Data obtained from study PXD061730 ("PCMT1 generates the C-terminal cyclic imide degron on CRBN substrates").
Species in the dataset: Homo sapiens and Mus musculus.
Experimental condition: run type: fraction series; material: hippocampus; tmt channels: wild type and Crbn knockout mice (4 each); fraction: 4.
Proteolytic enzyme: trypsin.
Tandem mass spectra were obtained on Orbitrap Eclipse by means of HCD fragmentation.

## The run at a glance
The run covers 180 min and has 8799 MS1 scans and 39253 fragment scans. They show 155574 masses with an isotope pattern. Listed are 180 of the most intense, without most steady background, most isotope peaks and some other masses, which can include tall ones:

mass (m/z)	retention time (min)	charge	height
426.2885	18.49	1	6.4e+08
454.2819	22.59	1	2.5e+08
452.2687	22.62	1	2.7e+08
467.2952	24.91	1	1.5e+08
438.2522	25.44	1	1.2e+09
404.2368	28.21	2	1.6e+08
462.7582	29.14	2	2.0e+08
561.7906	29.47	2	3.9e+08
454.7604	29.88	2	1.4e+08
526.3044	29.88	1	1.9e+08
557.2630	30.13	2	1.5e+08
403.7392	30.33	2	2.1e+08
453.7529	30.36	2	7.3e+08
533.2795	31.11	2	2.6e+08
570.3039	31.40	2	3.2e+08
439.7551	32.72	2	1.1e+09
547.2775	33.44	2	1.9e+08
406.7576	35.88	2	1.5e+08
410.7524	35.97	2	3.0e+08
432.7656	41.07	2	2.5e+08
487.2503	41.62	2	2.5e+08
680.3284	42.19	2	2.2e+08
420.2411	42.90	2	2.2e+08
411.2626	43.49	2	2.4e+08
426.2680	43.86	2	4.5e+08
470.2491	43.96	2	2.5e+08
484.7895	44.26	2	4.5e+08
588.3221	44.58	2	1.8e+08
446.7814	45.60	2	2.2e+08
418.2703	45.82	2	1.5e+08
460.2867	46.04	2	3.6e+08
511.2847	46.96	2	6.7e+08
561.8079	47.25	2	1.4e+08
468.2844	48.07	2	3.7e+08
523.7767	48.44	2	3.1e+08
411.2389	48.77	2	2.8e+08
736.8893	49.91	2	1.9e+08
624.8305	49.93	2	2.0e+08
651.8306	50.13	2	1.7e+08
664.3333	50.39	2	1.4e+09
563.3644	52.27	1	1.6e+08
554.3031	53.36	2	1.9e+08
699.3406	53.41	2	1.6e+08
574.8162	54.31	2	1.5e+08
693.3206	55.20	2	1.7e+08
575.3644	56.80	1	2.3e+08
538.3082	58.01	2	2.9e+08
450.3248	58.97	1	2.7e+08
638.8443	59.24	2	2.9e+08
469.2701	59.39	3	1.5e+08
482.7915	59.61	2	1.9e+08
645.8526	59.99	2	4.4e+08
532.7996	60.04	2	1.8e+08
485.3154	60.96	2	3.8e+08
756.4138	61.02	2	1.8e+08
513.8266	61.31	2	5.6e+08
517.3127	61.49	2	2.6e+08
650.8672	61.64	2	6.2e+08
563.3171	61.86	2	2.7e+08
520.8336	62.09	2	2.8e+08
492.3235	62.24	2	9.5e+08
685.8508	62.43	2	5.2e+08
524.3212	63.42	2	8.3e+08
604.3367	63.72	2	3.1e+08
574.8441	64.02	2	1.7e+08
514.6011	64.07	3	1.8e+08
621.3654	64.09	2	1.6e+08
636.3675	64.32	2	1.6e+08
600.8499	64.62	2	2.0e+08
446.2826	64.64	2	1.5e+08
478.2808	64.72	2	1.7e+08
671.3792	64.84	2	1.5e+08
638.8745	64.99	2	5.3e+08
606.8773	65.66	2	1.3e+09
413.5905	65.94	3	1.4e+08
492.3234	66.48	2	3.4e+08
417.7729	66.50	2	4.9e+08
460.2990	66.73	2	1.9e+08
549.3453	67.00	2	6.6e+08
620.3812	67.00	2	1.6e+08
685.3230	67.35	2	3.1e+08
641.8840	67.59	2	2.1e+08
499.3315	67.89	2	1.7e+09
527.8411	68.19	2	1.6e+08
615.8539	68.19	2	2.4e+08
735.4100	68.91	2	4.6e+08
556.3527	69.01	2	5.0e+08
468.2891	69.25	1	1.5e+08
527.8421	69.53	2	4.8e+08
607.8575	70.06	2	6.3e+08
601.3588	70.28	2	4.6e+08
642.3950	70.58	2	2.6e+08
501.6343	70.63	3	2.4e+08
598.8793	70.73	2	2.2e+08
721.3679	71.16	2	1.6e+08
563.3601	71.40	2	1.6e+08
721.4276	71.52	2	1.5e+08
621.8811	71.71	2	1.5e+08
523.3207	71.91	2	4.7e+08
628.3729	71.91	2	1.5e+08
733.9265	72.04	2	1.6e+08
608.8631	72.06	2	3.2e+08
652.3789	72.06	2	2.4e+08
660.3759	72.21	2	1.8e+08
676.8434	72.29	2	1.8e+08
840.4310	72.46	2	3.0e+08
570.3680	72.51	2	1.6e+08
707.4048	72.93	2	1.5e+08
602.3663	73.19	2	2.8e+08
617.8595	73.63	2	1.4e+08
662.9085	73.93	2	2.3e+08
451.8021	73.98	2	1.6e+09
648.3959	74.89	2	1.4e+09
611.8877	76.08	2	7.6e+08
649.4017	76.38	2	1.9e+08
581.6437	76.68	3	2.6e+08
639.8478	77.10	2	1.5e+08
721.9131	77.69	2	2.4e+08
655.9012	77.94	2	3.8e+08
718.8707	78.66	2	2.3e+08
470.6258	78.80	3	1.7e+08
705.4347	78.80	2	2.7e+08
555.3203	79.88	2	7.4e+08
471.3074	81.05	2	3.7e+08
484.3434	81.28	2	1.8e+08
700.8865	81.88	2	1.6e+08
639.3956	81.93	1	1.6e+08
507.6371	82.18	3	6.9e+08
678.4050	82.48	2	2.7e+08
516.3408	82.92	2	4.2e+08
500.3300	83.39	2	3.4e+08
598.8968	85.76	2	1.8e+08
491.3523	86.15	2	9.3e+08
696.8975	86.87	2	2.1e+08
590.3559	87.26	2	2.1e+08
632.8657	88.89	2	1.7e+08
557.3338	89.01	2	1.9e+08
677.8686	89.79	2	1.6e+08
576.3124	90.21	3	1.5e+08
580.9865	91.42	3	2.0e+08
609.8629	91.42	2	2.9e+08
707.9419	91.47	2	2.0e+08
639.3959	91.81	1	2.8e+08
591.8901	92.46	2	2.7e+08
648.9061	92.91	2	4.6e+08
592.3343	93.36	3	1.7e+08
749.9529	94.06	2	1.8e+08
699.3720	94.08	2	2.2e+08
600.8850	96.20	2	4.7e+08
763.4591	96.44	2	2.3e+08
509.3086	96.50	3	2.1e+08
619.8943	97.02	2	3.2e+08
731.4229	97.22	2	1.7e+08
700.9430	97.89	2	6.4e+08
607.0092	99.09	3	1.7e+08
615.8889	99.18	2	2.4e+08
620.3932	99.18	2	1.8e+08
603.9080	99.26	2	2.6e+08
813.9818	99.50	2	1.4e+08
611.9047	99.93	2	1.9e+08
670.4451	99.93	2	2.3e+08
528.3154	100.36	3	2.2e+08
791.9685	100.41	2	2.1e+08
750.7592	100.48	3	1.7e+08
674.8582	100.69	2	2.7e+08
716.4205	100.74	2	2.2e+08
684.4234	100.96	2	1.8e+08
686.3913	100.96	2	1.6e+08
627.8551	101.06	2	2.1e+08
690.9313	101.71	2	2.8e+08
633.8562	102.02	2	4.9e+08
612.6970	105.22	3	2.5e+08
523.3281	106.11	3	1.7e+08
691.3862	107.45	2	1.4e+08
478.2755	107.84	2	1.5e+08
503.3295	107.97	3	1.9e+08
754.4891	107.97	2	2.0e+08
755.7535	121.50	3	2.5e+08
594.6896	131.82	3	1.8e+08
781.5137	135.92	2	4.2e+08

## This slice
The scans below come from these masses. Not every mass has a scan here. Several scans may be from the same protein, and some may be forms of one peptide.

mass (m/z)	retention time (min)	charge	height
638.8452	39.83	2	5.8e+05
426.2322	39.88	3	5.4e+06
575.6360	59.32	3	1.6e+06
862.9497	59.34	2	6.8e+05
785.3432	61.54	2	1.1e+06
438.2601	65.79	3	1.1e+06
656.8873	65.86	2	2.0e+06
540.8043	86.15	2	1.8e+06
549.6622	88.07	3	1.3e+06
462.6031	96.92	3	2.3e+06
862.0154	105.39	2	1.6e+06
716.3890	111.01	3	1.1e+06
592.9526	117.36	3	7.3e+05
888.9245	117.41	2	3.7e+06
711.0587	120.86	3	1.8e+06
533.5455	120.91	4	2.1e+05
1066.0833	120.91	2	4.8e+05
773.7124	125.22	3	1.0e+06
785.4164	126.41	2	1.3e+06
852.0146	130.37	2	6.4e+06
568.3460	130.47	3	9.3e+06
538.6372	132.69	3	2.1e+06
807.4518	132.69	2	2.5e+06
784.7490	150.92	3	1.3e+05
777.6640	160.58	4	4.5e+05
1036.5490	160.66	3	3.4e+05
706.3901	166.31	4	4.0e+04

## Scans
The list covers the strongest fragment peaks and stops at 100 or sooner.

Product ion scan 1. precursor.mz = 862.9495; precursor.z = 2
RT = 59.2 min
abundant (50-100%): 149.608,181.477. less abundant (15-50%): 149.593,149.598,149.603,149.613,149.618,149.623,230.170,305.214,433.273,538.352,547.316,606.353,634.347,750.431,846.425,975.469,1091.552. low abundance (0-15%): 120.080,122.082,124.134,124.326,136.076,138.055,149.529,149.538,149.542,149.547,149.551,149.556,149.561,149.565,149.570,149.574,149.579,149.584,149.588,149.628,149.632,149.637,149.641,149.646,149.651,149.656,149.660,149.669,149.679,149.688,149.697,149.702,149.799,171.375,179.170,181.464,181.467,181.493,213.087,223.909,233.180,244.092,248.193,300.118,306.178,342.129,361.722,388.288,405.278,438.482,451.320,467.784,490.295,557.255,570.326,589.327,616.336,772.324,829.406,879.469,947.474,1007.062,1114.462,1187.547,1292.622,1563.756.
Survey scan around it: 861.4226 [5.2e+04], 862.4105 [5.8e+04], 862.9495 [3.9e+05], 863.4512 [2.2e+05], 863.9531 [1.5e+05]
Proposed sequence: (tmtpro)-QGGSPDEPDSK(tmtpro) - firm
Source protein: A-kinase anchor protein 8-like (Akap8l, Q9R0L7)
Fragment matches:
mz,ion
451.320,y1
538.352,y2
750.431,y4
879.469,y5
1091.552,y7
1292.622,y10
433.273,b1
490.295,b2
547.316,b3
634.347,b4
846.425,b6
975.469,b7
1187.547,b9
616.336,b4-H2O
829.406,b6-NH3
405.278,a1
606.353,a4
947.474,a7
300.118,SPD internal
342.129,PDE internal
305.214,cleaved tag

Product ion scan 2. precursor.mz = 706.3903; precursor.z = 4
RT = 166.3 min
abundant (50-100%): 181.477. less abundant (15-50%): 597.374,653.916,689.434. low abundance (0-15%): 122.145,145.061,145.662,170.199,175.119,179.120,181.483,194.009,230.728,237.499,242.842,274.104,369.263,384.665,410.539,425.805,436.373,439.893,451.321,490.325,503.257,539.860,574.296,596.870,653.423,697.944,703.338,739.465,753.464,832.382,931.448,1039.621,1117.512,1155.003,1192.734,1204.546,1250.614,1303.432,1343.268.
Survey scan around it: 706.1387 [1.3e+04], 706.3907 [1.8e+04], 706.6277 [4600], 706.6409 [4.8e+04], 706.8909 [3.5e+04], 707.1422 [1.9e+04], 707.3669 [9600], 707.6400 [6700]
Proposed sequence: (tmtpro)-K(tmtpro)LEVDLAQLSGEVEEAAQER - firm
Source protein: Myosin-7B (Myh7b, A2AQP0)
Fragment matches:
mz,ion
175.119,y1
503.257,y4
574.296,y5
703.338,y6
832.382,y7
931.448,y8
1117.512,y10
1204.546,y11
369.263,b1²⁺
425.805,b2²⁺
490.325,b3²⁺
539.860,b4²⁺
597.374,b5²⁺
653.916,b6²⁺
689.434,b7²⁺
753.464,b8²⁺
145.061,SG internal
274.104,SGE internal

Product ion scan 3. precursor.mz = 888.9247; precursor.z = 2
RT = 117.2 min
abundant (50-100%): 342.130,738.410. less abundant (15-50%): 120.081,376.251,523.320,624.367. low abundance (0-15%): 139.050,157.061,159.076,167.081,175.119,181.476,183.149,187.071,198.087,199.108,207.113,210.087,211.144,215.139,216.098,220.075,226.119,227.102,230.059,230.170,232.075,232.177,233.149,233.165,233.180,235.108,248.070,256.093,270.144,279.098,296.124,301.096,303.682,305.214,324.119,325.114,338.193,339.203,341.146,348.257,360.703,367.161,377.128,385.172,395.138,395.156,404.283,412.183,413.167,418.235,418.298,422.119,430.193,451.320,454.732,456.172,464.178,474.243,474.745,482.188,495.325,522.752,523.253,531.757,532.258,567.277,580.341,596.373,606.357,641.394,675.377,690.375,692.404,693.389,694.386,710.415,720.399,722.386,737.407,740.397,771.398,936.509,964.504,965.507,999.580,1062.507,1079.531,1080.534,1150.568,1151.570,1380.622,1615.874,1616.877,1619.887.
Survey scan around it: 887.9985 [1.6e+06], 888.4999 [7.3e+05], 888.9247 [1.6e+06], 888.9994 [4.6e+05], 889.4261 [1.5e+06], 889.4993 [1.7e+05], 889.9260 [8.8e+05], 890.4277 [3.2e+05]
Proposed sequence: (tmtpro)-AFTNPEDAC(cam)SFIT - firm
Source protein: Trifunctional purine biosynthetic protein adenosine-3 (Gart, Q64737)
Fragment matches:
mz,ion
233.149,y2
376.251,b1
523.320,b2
624.367,b3
738.410,b4
964.504,b6
1079.531,b7
1150.568,b8
215.139,y2-H2O
606.357,b3-H2O
720.399,b4-H2O
1062.507,b7-NH3
348.257,a1
495.325,a2
596.373,a3
710.415,a4
936.509,a6
159.076,DA-CO internal
187.071,DA internal
198.087,TN-H2O internal
199.108,PE-CO internal
207.113,SF-CO internal
216.098,TN internal
220.075,C(cam)S-CO internal
227.102,PE internal
230.059,C(cam)S-H2O internal
232.075,AC(cam) internal
235.108,SF internal
248.070,C(cam)S internal
324.119,PED-H2O internal
341.146,NPE internal
342.130,PED internal
377.128,C(cam)SF-H2O internal
395.138,C(cam)SF internal
413.167,PEDA internal
456.172,NPED internal
120.081,Imm-F
305.214,cleaved tag
965.507,b6 isotope
1080.534,b7 isotope
1151.570,b8 isotope

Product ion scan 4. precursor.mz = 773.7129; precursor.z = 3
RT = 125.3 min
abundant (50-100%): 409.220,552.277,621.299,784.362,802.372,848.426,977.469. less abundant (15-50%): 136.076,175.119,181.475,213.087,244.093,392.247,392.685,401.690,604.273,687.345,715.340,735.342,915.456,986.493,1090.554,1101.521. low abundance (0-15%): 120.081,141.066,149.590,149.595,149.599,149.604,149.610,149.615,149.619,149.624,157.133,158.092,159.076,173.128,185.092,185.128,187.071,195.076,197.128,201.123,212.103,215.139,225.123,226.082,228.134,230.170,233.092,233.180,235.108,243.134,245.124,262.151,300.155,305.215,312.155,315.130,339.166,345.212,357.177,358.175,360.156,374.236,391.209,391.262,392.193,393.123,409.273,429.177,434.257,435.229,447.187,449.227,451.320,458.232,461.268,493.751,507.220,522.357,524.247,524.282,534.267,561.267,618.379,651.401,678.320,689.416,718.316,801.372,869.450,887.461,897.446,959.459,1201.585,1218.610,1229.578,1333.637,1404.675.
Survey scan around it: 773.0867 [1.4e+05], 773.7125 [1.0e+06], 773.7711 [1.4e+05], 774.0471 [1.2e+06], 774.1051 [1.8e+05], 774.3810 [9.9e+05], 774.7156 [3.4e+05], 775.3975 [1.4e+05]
Proposed sequence: (tmtpro)-SC(cam)YSLADQLELNPDFSR - firm
Source protein: Glycogen debranching enzyme (Agl, F8VPN4)
Fragment matches:
mz,ion
175.119,y1
262.151,y2
409.220,y3
524.247,y4
621.299,y5
735.342,y6
848.426,y7
977.469,y8
1090.554,y9
1218.610,y10
1333.637,y11
1404.675,y12
392.247,b1
552.277,b2
715.340,b3
802.372,b4
915.456,b5
986.493,b6
1101.521,b7
1229.578,b8
158.092,y1-NH3
245.124,y2-NH3
391.209,y3-H2O
392.193,y3-NH3
507.220,y4-NH3
604.273,y5-NH3
718.316,y6-NH3
959.459,y8-H2O
1201.585,y10-NH3
534.267,b2-H2O
784.362,b4-H2O
897.446,b5-H2O
524.282,a2
687.345,a3
887.461,a5
157.133,LA-CO internal
159.076,AD-CO internal
173.128,SL-CO internal
185.092,PD-CO internal
185.128,LA internal
187.071,AD internal
201.123,SL internal
212.103,NP internal
213.087,PD internal
215.139,LE-CO internal
225.123,LE-H2O internal
228.134,LN internal
235.108,FS internal
243.134,LE internal
244.093,DQ internal
300.155,LAD internal
315.130,ADQ internal
357.177,DQL internal
360.156,PDF internal
447.187,PDFS internal
120.081,Imm-F
136.076,Imm-Y
305.215,cleaved tag

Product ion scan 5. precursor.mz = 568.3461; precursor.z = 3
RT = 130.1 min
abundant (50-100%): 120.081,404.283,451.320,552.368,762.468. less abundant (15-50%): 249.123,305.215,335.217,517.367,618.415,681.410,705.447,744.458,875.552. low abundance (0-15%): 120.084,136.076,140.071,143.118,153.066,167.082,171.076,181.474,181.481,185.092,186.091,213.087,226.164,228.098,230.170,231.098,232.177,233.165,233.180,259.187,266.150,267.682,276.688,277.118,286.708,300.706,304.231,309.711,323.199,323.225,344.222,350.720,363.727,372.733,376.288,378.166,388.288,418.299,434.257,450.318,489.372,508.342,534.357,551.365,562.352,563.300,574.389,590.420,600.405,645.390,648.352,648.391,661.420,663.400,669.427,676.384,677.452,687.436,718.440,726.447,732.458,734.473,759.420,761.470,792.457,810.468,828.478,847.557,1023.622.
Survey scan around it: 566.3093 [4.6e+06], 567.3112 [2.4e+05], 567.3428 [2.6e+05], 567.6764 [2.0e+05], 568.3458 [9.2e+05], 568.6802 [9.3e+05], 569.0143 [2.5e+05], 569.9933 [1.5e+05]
Proposed sequence: (tmtpro)-VLTSGIFETK(tmtpro) - firm
Source protein: Guanine nucleotide-binding protein G(s) subunit alpha isoforms XLas (Gnas, Q6R0H7)
Fragment matches:
mz,ion
451.320,y1
226.164,y1²⁺
552.368,y2
276.688,y2²⁺
681.410,y3
828.478,y4
404.283,b1
517.367,b2
618.415,b3
705.447,b4
762.468,b5
875.552,b6
534.357,y2-H2O
267.682,y2-H2O²⁺
663.400,y3-H2O
810.468,y4-H2O
600.405,b3-H2O
687.436,b4-H2O
744.458,b5-H2O
376.288,a1
489.372,a2
590.420,a3
677.452,a4
734.473,a5
847.557,a6
213.087,ET-H2O internal
231.098,ET internal
249.123,FE-CO internal
277.118,FE internal
378.166,FET internal
120.081,Imm-F
305.215,cleaved tag

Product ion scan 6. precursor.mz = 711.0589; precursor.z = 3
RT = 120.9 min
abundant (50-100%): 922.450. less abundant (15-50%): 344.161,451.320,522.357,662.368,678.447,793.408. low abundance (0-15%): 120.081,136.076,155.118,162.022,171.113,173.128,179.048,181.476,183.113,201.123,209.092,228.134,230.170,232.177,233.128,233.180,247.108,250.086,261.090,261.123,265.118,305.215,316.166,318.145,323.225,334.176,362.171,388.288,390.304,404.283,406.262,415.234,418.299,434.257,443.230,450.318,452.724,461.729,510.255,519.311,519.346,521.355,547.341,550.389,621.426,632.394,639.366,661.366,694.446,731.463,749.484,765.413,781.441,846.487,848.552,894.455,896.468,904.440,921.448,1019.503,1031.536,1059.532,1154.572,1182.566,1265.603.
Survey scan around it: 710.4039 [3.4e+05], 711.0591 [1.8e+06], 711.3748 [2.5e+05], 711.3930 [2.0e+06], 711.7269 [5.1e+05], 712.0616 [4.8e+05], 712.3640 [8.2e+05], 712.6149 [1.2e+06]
Proposed sequence: (tmtpro)-ELDMEPYTVAGVAK(tmtpro) - firm
Source protein: Ubiquitin carboxyl-terminal hydrolase 9X (Usp9x, P70398)
Fragment matches:
mz,ion
451.320,y1
522.357,y2
621.426,y3
678.447,y4
749.484,y5
848.552,y6
434.257,b1
547.341,b2
662.368,b3
793.408,b4
922.450,b5
1019.503,b6
1182.566,b7
661.366,y10-NH3²⁺
904.440,b5-H2O
1265.603,b8-H2O
406.262,a1
519.346,a2
765.413,a4
894.455,a5
1154.572,a7
171.113,VA internal
173.128,TV-CO internal
183.113,TV-H2O internal
201.123,TV internal
228.134,VAG internal
233.128,PY-CO internal
247.108,YT-H2O internal
261.090,ME internal
261.123,PY internal
265.118,YT internal
344.161,PYT-H2O internal
362.171,PYT internal
136.076,Imm-Y
305.215,cleaved tag

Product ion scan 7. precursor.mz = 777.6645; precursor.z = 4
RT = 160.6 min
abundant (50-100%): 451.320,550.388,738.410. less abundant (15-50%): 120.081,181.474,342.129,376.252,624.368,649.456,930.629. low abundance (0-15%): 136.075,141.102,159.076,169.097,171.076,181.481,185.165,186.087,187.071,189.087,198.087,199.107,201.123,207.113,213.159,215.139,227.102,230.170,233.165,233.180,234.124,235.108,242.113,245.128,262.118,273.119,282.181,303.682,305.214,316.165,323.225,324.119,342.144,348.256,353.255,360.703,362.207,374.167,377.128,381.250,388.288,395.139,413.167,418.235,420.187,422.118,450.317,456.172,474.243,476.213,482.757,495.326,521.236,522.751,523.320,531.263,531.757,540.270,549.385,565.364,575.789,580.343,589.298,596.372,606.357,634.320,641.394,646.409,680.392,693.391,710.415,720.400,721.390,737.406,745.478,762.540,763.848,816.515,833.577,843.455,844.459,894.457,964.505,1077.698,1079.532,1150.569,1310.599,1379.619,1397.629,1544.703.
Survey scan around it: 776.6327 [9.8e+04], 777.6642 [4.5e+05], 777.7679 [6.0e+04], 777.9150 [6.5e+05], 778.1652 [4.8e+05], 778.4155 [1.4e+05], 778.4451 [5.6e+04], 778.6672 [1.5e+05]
Relative to scan 3, this peptide measures about 1330.79 Da heavier. The peaks in common include scan 3's b1, b2, b3, b4, b6, b7 and b8.
Proposed sequence: (tmtpro)-AFTNPEDAC(cam)SFITSANFPALVVK(tmtpro) - firm
Source protein: Trifunctional purine biosynthetic protein adenosine-3 (Gart, Q64737)
Fragment matches:
mz,ion
451.320,y1
550.388,y2
649.456,y3
762.540,y4
833.577,y5
930.629,y6
1077.698,y7
596.372,y8²⁺
376.252,b1
523.320,b2
624.368,b3
738.410,b4
964.505,b6
1079.532,b7
1150.569,b8
1310.599,b9
1397.629,b10
1544.703,b11
606.357,b3-H2O
720.400,b4-H2O
721.390,b4-NH3
1379.619,b10-H2O
348.256,a1
495.326,a2
710.415,a4
141.102,PA-CO internal
159.076,SA internal
169.097,PA internal
171.076,TS-H2O internal
185.165,LV-CO internal
186.087,AN internal
187.071,DA internal
189.087,TS internal
199.107,PE-CO internal
207.113,SF-CO internal
213.159,LV internal
215.139,IT internal
227.102,PE internal
234.124,NF-CO internal
235.108,SF internal
245.128,FP internal
262.118,NF internal
273.119,SAN internal
282.181,PAL internal
316.165,FPA internal
324.119,PED-H2O internal
342.129,PED internal
362.207,FIT internal
374.167,TSAN internal
377.128,C(cam)SF-H2O internal
381.250,PALV internal
395.139,C(cam)SF internal
413.167,PEDA internal
420.187,SANF internal
456.172,NPED internal
120.081,Imm-F
305.214,cleaved tag

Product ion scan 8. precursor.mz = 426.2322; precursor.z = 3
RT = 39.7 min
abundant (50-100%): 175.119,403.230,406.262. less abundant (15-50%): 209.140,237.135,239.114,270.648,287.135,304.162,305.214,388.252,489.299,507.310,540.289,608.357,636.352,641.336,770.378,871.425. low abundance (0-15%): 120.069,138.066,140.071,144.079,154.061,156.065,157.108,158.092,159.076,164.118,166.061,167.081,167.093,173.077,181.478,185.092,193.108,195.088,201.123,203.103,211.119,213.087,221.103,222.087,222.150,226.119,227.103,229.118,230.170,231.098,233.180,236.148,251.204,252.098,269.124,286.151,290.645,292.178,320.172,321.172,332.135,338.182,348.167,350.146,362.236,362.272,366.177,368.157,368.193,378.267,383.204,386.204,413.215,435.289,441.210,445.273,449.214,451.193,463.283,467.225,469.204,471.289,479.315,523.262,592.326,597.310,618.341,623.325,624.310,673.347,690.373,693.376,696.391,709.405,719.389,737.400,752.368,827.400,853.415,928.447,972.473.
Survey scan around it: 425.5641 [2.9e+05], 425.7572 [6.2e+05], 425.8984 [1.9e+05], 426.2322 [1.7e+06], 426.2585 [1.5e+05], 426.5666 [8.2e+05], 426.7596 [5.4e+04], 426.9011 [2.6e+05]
Proposed sequence: (tmtpro)-TTETHVER - firm
Source protein: Tyrosine-protein phosphatase non-receptor type 23 (Ptpn23, Q6PB44)
Fragment matches:
mz,ion
175.119,y1
304.162,y2
403.230,y3
540.289,y4
270.648,y4²⁺
641.336,y5
321.172,y5²⁺
770.378,y6
871.425,y7
406.262,b1
507.310,b2
636.352,b3
737.400,b4
157.108,y1-H2O
158.092,y1-NH3
286.151,y2-H2O
287.135,y2-NH3
386.204,y3-NH3
523.262,y4-NH3
623.325,y5-H2O
624.310,y5-NH3
752.368,y6-H2O
853.415,y7-H2O
489.299,b2-H2O
618.341,b3-H2O
719.389,b4-H2O
378.267,a1
479.315,a2
608.357,a3
709.405,a4
201.123,VE-CO internal
203.103,TE-CO internal
209.140,HV-CO internal
211.119,TH-CO internal
213.087,TE-H2O internal
221.103,TH-H2O internal
229.118,VE internal
231.098,TE internal
237.135,HV internal
239.114,TH internal
320.172,THV-H2O internal
338.182,THV internal
348.167,HVE-H2O internal
350.146,ETH-H2O internal
366.177,HVE internal
368.157,ETH internal
467.225,ETHV internal
469.204,TETH internal
305.214,cleaved tag

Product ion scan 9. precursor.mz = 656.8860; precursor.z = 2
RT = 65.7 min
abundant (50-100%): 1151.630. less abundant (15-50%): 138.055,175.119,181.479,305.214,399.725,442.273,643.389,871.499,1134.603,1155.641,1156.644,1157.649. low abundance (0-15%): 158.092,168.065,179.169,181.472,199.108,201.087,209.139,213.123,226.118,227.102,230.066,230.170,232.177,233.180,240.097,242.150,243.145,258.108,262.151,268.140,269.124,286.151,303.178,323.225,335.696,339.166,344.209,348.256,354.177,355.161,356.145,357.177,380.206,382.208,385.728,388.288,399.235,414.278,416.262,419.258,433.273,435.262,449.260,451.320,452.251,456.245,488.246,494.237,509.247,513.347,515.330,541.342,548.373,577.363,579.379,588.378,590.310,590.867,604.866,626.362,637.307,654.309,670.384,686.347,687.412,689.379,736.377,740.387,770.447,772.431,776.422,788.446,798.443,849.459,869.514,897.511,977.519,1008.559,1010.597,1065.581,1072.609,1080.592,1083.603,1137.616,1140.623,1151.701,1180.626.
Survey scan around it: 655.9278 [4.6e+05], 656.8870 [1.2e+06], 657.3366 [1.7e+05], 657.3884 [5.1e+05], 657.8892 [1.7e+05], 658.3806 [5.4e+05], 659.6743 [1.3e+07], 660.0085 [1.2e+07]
Proposed sequence: (tmtpro)-HVEQVLQR - firm
Source protein: Tyrosine-protein phosphatase non-receptor type 23 (Ptpn23, Q6PB44)
Fragment matches:
mz,ion
175.119,y1
303.178,y2
416.262,y3
515.330,y4
643.389,y5
772.431,y6
871.499,y7
442.273,b1
541.342,b2
670.384,b3
798.443,b4
399.725,b4²⁺
897.511,b5
449.260,b5²⁺
1010.597,b6
158.092,y1-NH3
286.151,y2-NH3
399.235,y3-NH3
626.362,y5-NH3
414.278,a1
513.347,a2
770.447,a4
869.514,a5
339.166,VEQ-H2O internal
357.177,VEQ internal
456.245,VEQV internal
305.214,cleaved tag

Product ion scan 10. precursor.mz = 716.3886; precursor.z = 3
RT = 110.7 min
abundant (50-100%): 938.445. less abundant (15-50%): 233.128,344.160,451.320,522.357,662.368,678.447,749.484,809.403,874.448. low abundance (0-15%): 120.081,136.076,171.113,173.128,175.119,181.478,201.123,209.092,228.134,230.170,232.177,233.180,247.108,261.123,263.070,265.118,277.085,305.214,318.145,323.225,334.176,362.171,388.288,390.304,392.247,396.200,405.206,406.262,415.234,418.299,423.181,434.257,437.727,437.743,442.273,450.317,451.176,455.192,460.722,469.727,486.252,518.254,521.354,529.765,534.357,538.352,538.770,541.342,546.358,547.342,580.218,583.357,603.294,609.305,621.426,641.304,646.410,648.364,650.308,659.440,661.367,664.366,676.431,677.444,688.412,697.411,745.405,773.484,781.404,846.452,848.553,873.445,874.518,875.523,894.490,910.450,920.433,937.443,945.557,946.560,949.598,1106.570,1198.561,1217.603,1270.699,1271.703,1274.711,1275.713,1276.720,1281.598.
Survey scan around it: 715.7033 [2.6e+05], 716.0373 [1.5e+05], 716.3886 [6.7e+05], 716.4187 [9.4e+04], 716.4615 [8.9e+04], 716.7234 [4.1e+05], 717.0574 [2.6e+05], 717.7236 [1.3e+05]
Against scan 6, this peptide measures about 15.99 Da heavier. Shared peaks include that scan's b2, b3, y1, y2, y3, y4, y5 and y6. Moved by the same mass: that scan's b4 to 809.403, b5 to 938.445, b7 to 1198.561.
Proposed sequence: (tmtpro)-ELDM(ox)EPYTVAGVAK(tmtpro) - firm
Source protein: Ubiquitin carboxyl-terminal hydrolase 9X (Usp9x, P70398)
Fragment matches:
mz,ion
451.320,y1
522.357,y2
621.426,y3
678.447,y4
749.484,y5
848.553,y6
949.598,y7
434.257,b1
547.342,b2
662.368,b3
809.403,b4
938.445,b5
1198.561,b7
661.367,y10-NH3²⁺
745.405,b4-CH4SO
874.448,b5-CH4SO
920.433,b5-H2O
1281.598,b8-H2O
406.262,a1
781.404,a4
910.450,a5
171.113,VA internal
173.128,TV-CO internal
201.123,TV internal
228.134,VAG internal
233.128,PY-CO internal
247.108,YT-H2O internal
261.123,PY internal
263.070,DM(ox) internal
265.118,YT internal
277.085,M(ox)E internal
344.160,PYT-H2O internal
362.171,PYT internal
136.076,Imm-Y
305.214,cleaved tag

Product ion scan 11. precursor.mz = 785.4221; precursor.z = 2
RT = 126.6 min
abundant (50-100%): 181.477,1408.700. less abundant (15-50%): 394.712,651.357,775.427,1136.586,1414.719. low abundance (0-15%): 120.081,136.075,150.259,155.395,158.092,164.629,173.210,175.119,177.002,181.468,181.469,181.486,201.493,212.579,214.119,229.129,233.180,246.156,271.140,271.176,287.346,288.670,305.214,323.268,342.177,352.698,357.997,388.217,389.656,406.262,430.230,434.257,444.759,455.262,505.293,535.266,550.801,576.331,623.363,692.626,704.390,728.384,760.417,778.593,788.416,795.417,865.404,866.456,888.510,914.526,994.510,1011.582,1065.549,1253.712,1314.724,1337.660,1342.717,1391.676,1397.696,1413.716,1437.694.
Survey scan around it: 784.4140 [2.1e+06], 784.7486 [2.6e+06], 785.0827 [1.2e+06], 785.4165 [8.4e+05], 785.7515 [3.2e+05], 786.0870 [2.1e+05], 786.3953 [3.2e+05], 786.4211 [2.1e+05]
Proposed sequence: (tmtpro)-EAAQAIFASMAR - firm
Source protein: Vang-like protein 2 (Vangl2, Q91ZD4)
Fragment matches:
mz,ion
175.119,y1
246.156,y2
535.266,y5
795.417,y7
866.456,y8
994.510,y9
1065.549,y10
1136.586,y11
434.257,b1
505.293,b2
576.331,b3
704.390,b4
775.427,b5
888.510,b6
158.092,y1-NH3
229.129,y2-NH3
406.262,a1
271.140,AAQ internal
342.177,AAQA internal
120.081,Imm-F
305.214,cleaved tag

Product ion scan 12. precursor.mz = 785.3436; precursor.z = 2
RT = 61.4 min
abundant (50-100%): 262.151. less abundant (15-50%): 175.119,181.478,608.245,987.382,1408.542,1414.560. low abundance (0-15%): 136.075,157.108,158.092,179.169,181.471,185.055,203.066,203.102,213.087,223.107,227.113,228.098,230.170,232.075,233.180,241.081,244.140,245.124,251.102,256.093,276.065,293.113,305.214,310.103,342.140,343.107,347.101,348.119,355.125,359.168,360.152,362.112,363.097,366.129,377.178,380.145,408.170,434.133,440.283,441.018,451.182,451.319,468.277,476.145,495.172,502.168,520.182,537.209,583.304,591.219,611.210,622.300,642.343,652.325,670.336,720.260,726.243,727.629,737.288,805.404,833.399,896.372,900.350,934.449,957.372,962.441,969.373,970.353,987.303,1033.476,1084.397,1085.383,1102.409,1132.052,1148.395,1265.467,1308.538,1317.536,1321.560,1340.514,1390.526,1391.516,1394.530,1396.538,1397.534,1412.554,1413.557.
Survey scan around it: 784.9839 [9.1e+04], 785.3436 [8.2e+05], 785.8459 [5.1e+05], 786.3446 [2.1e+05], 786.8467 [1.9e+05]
Proposed sequence: (tmtpro)-YDSYEAC(cam)DSR - firm
Source protein: A-kinase anchor protein 8-like (Akap8l, Q9R0L7)
Fragment matches:
mz,ion
175.119,y1
262.151,y2
377.178,y3
537.209,y4
608.245,y5
737.288,y6
900.350,y7
987.382,y8
1102.409,y9
468.277,b1
583.304,b2
670.336,b3
833.399,b4
962.441,b5
1033.476,b6
1308.538,b8
157.108,y1-H2O
158.092,y1-NH3
244.140,y2-H2O
245.124,y2-NH3
359.168,y3-H2O
360.152,y3-NH3
520.182,y4-NH3
591.219,y5-NH3
720.260,y6-NH3
969.373,y8-H2O
970.353,y8-NH3
1084.397,y9-H2O
1085.383,y9-NH3
652.325,b3-H2O
440.283,a1
642.343,a3
805.404,a4
934.449,a5
185.055,DS-H2O internal
203.066,DS internal
223.107,SY-CO internal
232.075,AC(cam) internal
251.102,SY internal
276.065,C(cam)D internal
293.113,YE internal
347.101,AC(cam)D internal
348.119,DSY-H2O internal
363.097,C(cam)DS internal
366.129,DSY internal
380.145,SYE internal
434.133,AC(cam)DS internal
451.182,SYEA internal
476.145,EAC(cam)D internal
495.172,DSYE internal
136.075,Imm-Y
305.214,cleaved tag

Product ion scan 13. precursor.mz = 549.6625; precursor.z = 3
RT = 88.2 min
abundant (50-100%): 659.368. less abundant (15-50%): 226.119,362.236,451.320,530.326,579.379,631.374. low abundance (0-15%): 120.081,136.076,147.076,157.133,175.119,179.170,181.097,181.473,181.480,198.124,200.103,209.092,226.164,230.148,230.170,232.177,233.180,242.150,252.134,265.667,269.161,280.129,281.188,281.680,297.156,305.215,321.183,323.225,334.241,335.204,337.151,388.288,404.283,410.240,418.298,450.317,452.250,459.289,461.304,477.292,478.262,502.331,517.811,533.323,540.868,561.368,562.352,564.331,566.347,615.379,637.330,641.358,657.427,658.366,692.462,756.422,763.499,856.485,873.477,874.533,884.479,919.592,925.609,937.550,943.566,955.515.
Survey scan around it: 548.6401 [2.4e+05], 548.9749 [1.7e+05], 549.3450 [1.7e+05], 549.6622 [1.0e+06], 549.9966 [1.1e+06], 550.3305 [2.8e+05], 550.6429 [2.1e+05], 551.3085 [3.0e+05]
Proposed sequence: (tmtpro)-GPAEPQALQK(tmtpro) - firm
Source protein: Multiple C2 and transmembrane domain-containing protein 1 (Mctp1, E9PV86)
Fragment matches:
mz,ion
451.320,y1
226.164,y1²⁺
579.379,y2
692.462,y3
763.499,y4
362.236,b1
459.289,b2
530.326,b3
659.368,b4
756.422,b5
884.479,b6
955.515,b7
561.368,y2-H2O
562.352,y2-NH3
281.680,y2-NH3²⁺
874.533,y5-NH3
641.358,b4-H2O
334.241,a1
502.331,a3
631.374,a4
856.485,a6
198.124,PQ-CO internal
200.103,QA internal
226.119,PQ internal
242.150,LQ internal
297.156,PQA internal
410.240,PQAL internal
305.215,cleaved tag

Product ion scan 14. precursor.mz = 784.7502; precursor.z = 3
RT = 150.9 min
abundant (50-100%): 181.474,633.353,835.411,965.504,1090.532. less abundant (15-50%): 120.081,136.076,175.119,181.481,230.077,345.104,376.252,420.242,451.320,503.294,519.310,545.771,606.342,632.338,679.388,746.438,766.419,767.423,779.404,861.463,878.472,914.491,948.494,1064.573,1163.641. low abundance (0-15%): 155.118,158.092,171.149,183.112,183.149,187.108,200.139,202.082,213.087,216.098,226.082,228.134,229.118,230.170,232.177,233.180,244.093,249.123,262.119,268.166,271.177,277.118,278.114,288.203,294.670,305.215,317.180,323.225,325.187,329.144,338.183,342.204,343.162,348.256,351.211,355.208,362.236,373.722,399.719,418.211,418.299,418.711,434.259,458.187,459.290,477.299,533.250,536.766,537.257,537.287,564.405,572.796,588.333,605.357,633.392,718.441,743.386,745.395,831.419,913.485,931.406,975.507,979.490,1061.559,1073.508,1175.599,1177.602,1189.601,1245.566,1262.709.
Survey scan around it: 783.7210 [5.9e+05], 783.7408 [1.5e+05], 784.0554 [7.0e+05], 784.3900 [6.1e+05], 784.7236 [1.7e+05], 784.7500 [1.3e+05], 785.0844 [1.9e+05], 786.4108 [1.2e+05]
Proposed sequence: (tmtpro)-DVNLDNDVVVSVFETNIR - firm
Source protein: ER degradation-enhancing alpha-mannosidase-like protein 3 (Edem3, Q2HXL6)
Fragment matches:
mz,ion
175.119,y1
288.203,y2
503.294,y4
632.338,y5
779.404,y6
878.472,y7
965.504,y8
1064.573,y9
1163.641,y10
1262.709,y11
420.242,b1
519.310,b2
633.353,b3
746.438,b4
861.463,b5
975.507,b6
1090.532,b7
1189.601,b8
158.092,y1-NH3
271.177,y2-NH3
1073.508,b7-NH3
605.357,a3
718.441,a4
187.108,VS internal
200.139,NL-CO internal
202.082,DN-CO internal
216.098,TN internal
228.134,NL internal
229.118,LD internal
230.077,DN internal
249.123,FE-CO internal
277.118,FE internal
329.144,NDV internal
343.162,NLD internal
345.104,DND internal
458.187,LDND internal
120.081,Imm-F
305.215,cleaved tag
Looks chimeric with: (tmtpro)-ATENDIYNFFSPLNPM(ox)R, 3+, precursor 783.72. Ions: b2 477.299, y4 533.250, b3 606.342, y6 743.386, b5 835.411, b6 948.494

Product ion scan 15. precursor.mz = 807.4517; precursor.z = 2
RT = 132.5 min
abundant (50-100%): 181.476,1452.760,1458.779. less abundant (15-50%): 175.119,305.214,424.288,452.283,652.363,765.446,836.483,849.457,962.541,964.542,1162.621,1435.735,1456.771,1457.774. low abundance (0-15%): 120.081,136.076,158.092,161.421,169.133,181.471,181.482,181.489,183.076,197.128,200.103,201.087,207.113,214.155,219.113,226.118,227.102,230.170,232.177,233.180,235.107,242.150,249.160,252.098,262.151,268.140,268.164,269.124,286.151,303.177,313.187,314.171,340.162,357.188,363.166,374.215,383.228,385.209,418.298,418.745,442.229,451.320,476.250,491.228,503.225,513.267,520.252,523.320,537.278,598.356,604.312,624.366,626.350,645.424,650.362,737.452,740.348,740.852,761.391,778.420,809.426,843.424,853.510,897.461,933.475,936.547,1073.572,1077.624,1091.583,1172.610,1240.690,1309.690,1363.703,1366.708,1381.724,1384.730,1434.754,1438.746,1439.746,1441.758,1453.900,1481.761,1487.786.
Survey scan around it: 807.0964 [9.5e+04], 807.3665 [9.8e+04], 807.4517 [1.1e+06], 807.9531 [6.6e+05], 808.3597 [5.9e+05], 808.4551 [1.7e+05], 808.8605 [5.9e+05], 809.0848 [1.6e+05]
Proposed sequence: (tmtpro)-FAELAQIYAQR - firm
Source protein: Omega-amidase NIT2 (Nit2, Q9JHW2)
Fragment matches:
mz,ion
175.119,y1
303.177,y2
374.215,y3
537.278,y4
650.362,y5
778.420,y6
849.457,y7
962.541,y8
1091.583,y9
1162.621,y10
452.283,b1
523.320,b2
652.363,b3
765.446,b4
836.483,b5
964.542,b6
1077.624,b7
1240.690,b8
158.092,y1-NH3
286.151,y2-NH3
357.188,y3-NH3
520.252,y4-NH3
761.391,y6-NH3
1073.572,y9-H2O
424.288,a1
624.366,a3
737.452,a4
936.547,a6
313.187,LAQ internal
314.171,AEL internal
363.166,YAQ internal
385.209,AELA internal
442.229,ELAQ internal
476.250,AQIY internal
120.081,Imm-F
136.076,Imm-Y
305.214,cleaved tag

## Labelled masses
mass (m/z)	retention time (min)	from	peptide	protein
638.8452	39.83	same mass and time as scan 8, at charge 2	(tmtpro)-TTETHVER	Ptpn23
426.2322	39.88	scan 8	(tmtpro)-TTETHVER	Ptpn23
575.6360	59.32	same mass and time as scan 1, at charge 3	(tmtpro)-QGGSPDEPDSK(tmtpro)	Akap8l
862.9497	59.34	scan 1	(tmtpro)-QGGSPDEPDSK(tmtpro)	Akap8l
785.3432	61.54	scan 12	(tmtpro)-YDSYEAC(cam)DSR	Akap8l
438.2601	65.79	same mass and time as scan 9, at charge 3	(tmtpro)-HVEQVLQR	Ptpn23
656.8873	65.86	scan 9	(tmtpro)-HVEQVLQR	Ptpn23
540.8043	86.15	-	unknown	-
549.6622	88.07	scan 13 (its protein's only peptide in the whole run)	(tmtpro)-GPAEPQALQK(tmtpro)	Mctp1 (rests on one peptide)
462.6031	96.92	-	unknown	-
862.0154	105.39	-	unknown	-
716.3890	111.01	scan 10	(tmtpro)-ELDM(ox)EPYTVAGVAK(tmtpro)	Usp9x
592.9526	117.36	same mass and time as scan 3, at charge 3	(tmtpro)-AFTNPEDAC(cam)SFIT	Gart
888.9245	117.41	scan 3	(tmtpro)-AFTNPEDAC(cam)SFIT	Gart
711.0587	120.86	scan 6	(tmtpro)-ELDMEPYTVAGVAK(tmtpro)	Usp9x
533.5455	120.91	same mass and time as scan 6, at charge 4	(tmtpro)-ELDMEPYTVAGVAK(tmtpro)	Usp9x
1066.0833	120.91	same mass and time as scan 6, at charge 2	(tmtpro)-ELDMEPYTVAGVAK(tmtpro)	Usp9x
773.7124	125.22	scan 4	(tmtpro)-SC(cam)YSLADQLELNPDFSR	Agl
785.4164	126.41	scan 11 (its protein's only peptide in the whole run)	(tmtpro)-EAAQAIFASMAR	Vangl2 (rests on one peptide)
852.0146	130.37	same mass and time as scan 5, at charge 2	(tmtpro)-VLTSGIFETK(tmtpro)	Gnas
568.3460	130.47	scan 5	(tmtpro)-VLTSGIFETK(tmtpro)	Gnas
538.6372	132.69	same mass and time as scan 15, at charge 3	(tmtpro)-FAELAQIYAQR	Nit2
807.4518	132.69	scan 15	(tmtpro)-FAELAQIYAQR	Nit2
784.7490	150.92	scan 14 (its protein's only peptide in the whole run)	(tmtpro)-DVNLDNDVVVSVFETNIR	Edem3 (rests on one peptide)
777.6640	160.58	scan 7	(tmtpro)-AFTNPEDAC(cam)SFITSANFPALVVK(tmtpro)	Gart
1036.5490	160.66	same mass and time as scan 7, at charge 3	(tmtpro)-AFTNPEDAC(cam)SFITSANFPALVVK(tmtpro)	Gart
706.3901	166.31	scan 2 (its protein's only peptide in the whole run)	(tmtpro)-K(tmtpro)LEVDLAQLSGEVEEAAQER	Myh7b (rests on one peptide)

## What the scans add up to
- Scans 1 and 12: 2 peptides of A-kinase anchor protein 8-like (Akap8l, Q9R0L7). These scans cover residues 123-132 and 281-291 of its 642 residues.
- Scans 3 and 7: 2 peptides of Trifunctional purine biosynthetic protein adenosine-3 (Gart, Q64737). These scans cover residues 126-148 of its 1010 residues.
- Scans 8 and 9: 2 peptides of Tyrosine-protein phosphatase non-receptor type 23 (Ptpn23, Q6PB44). These scans cover residues 1381-1388 and 1508-1515 of its 1692 residues.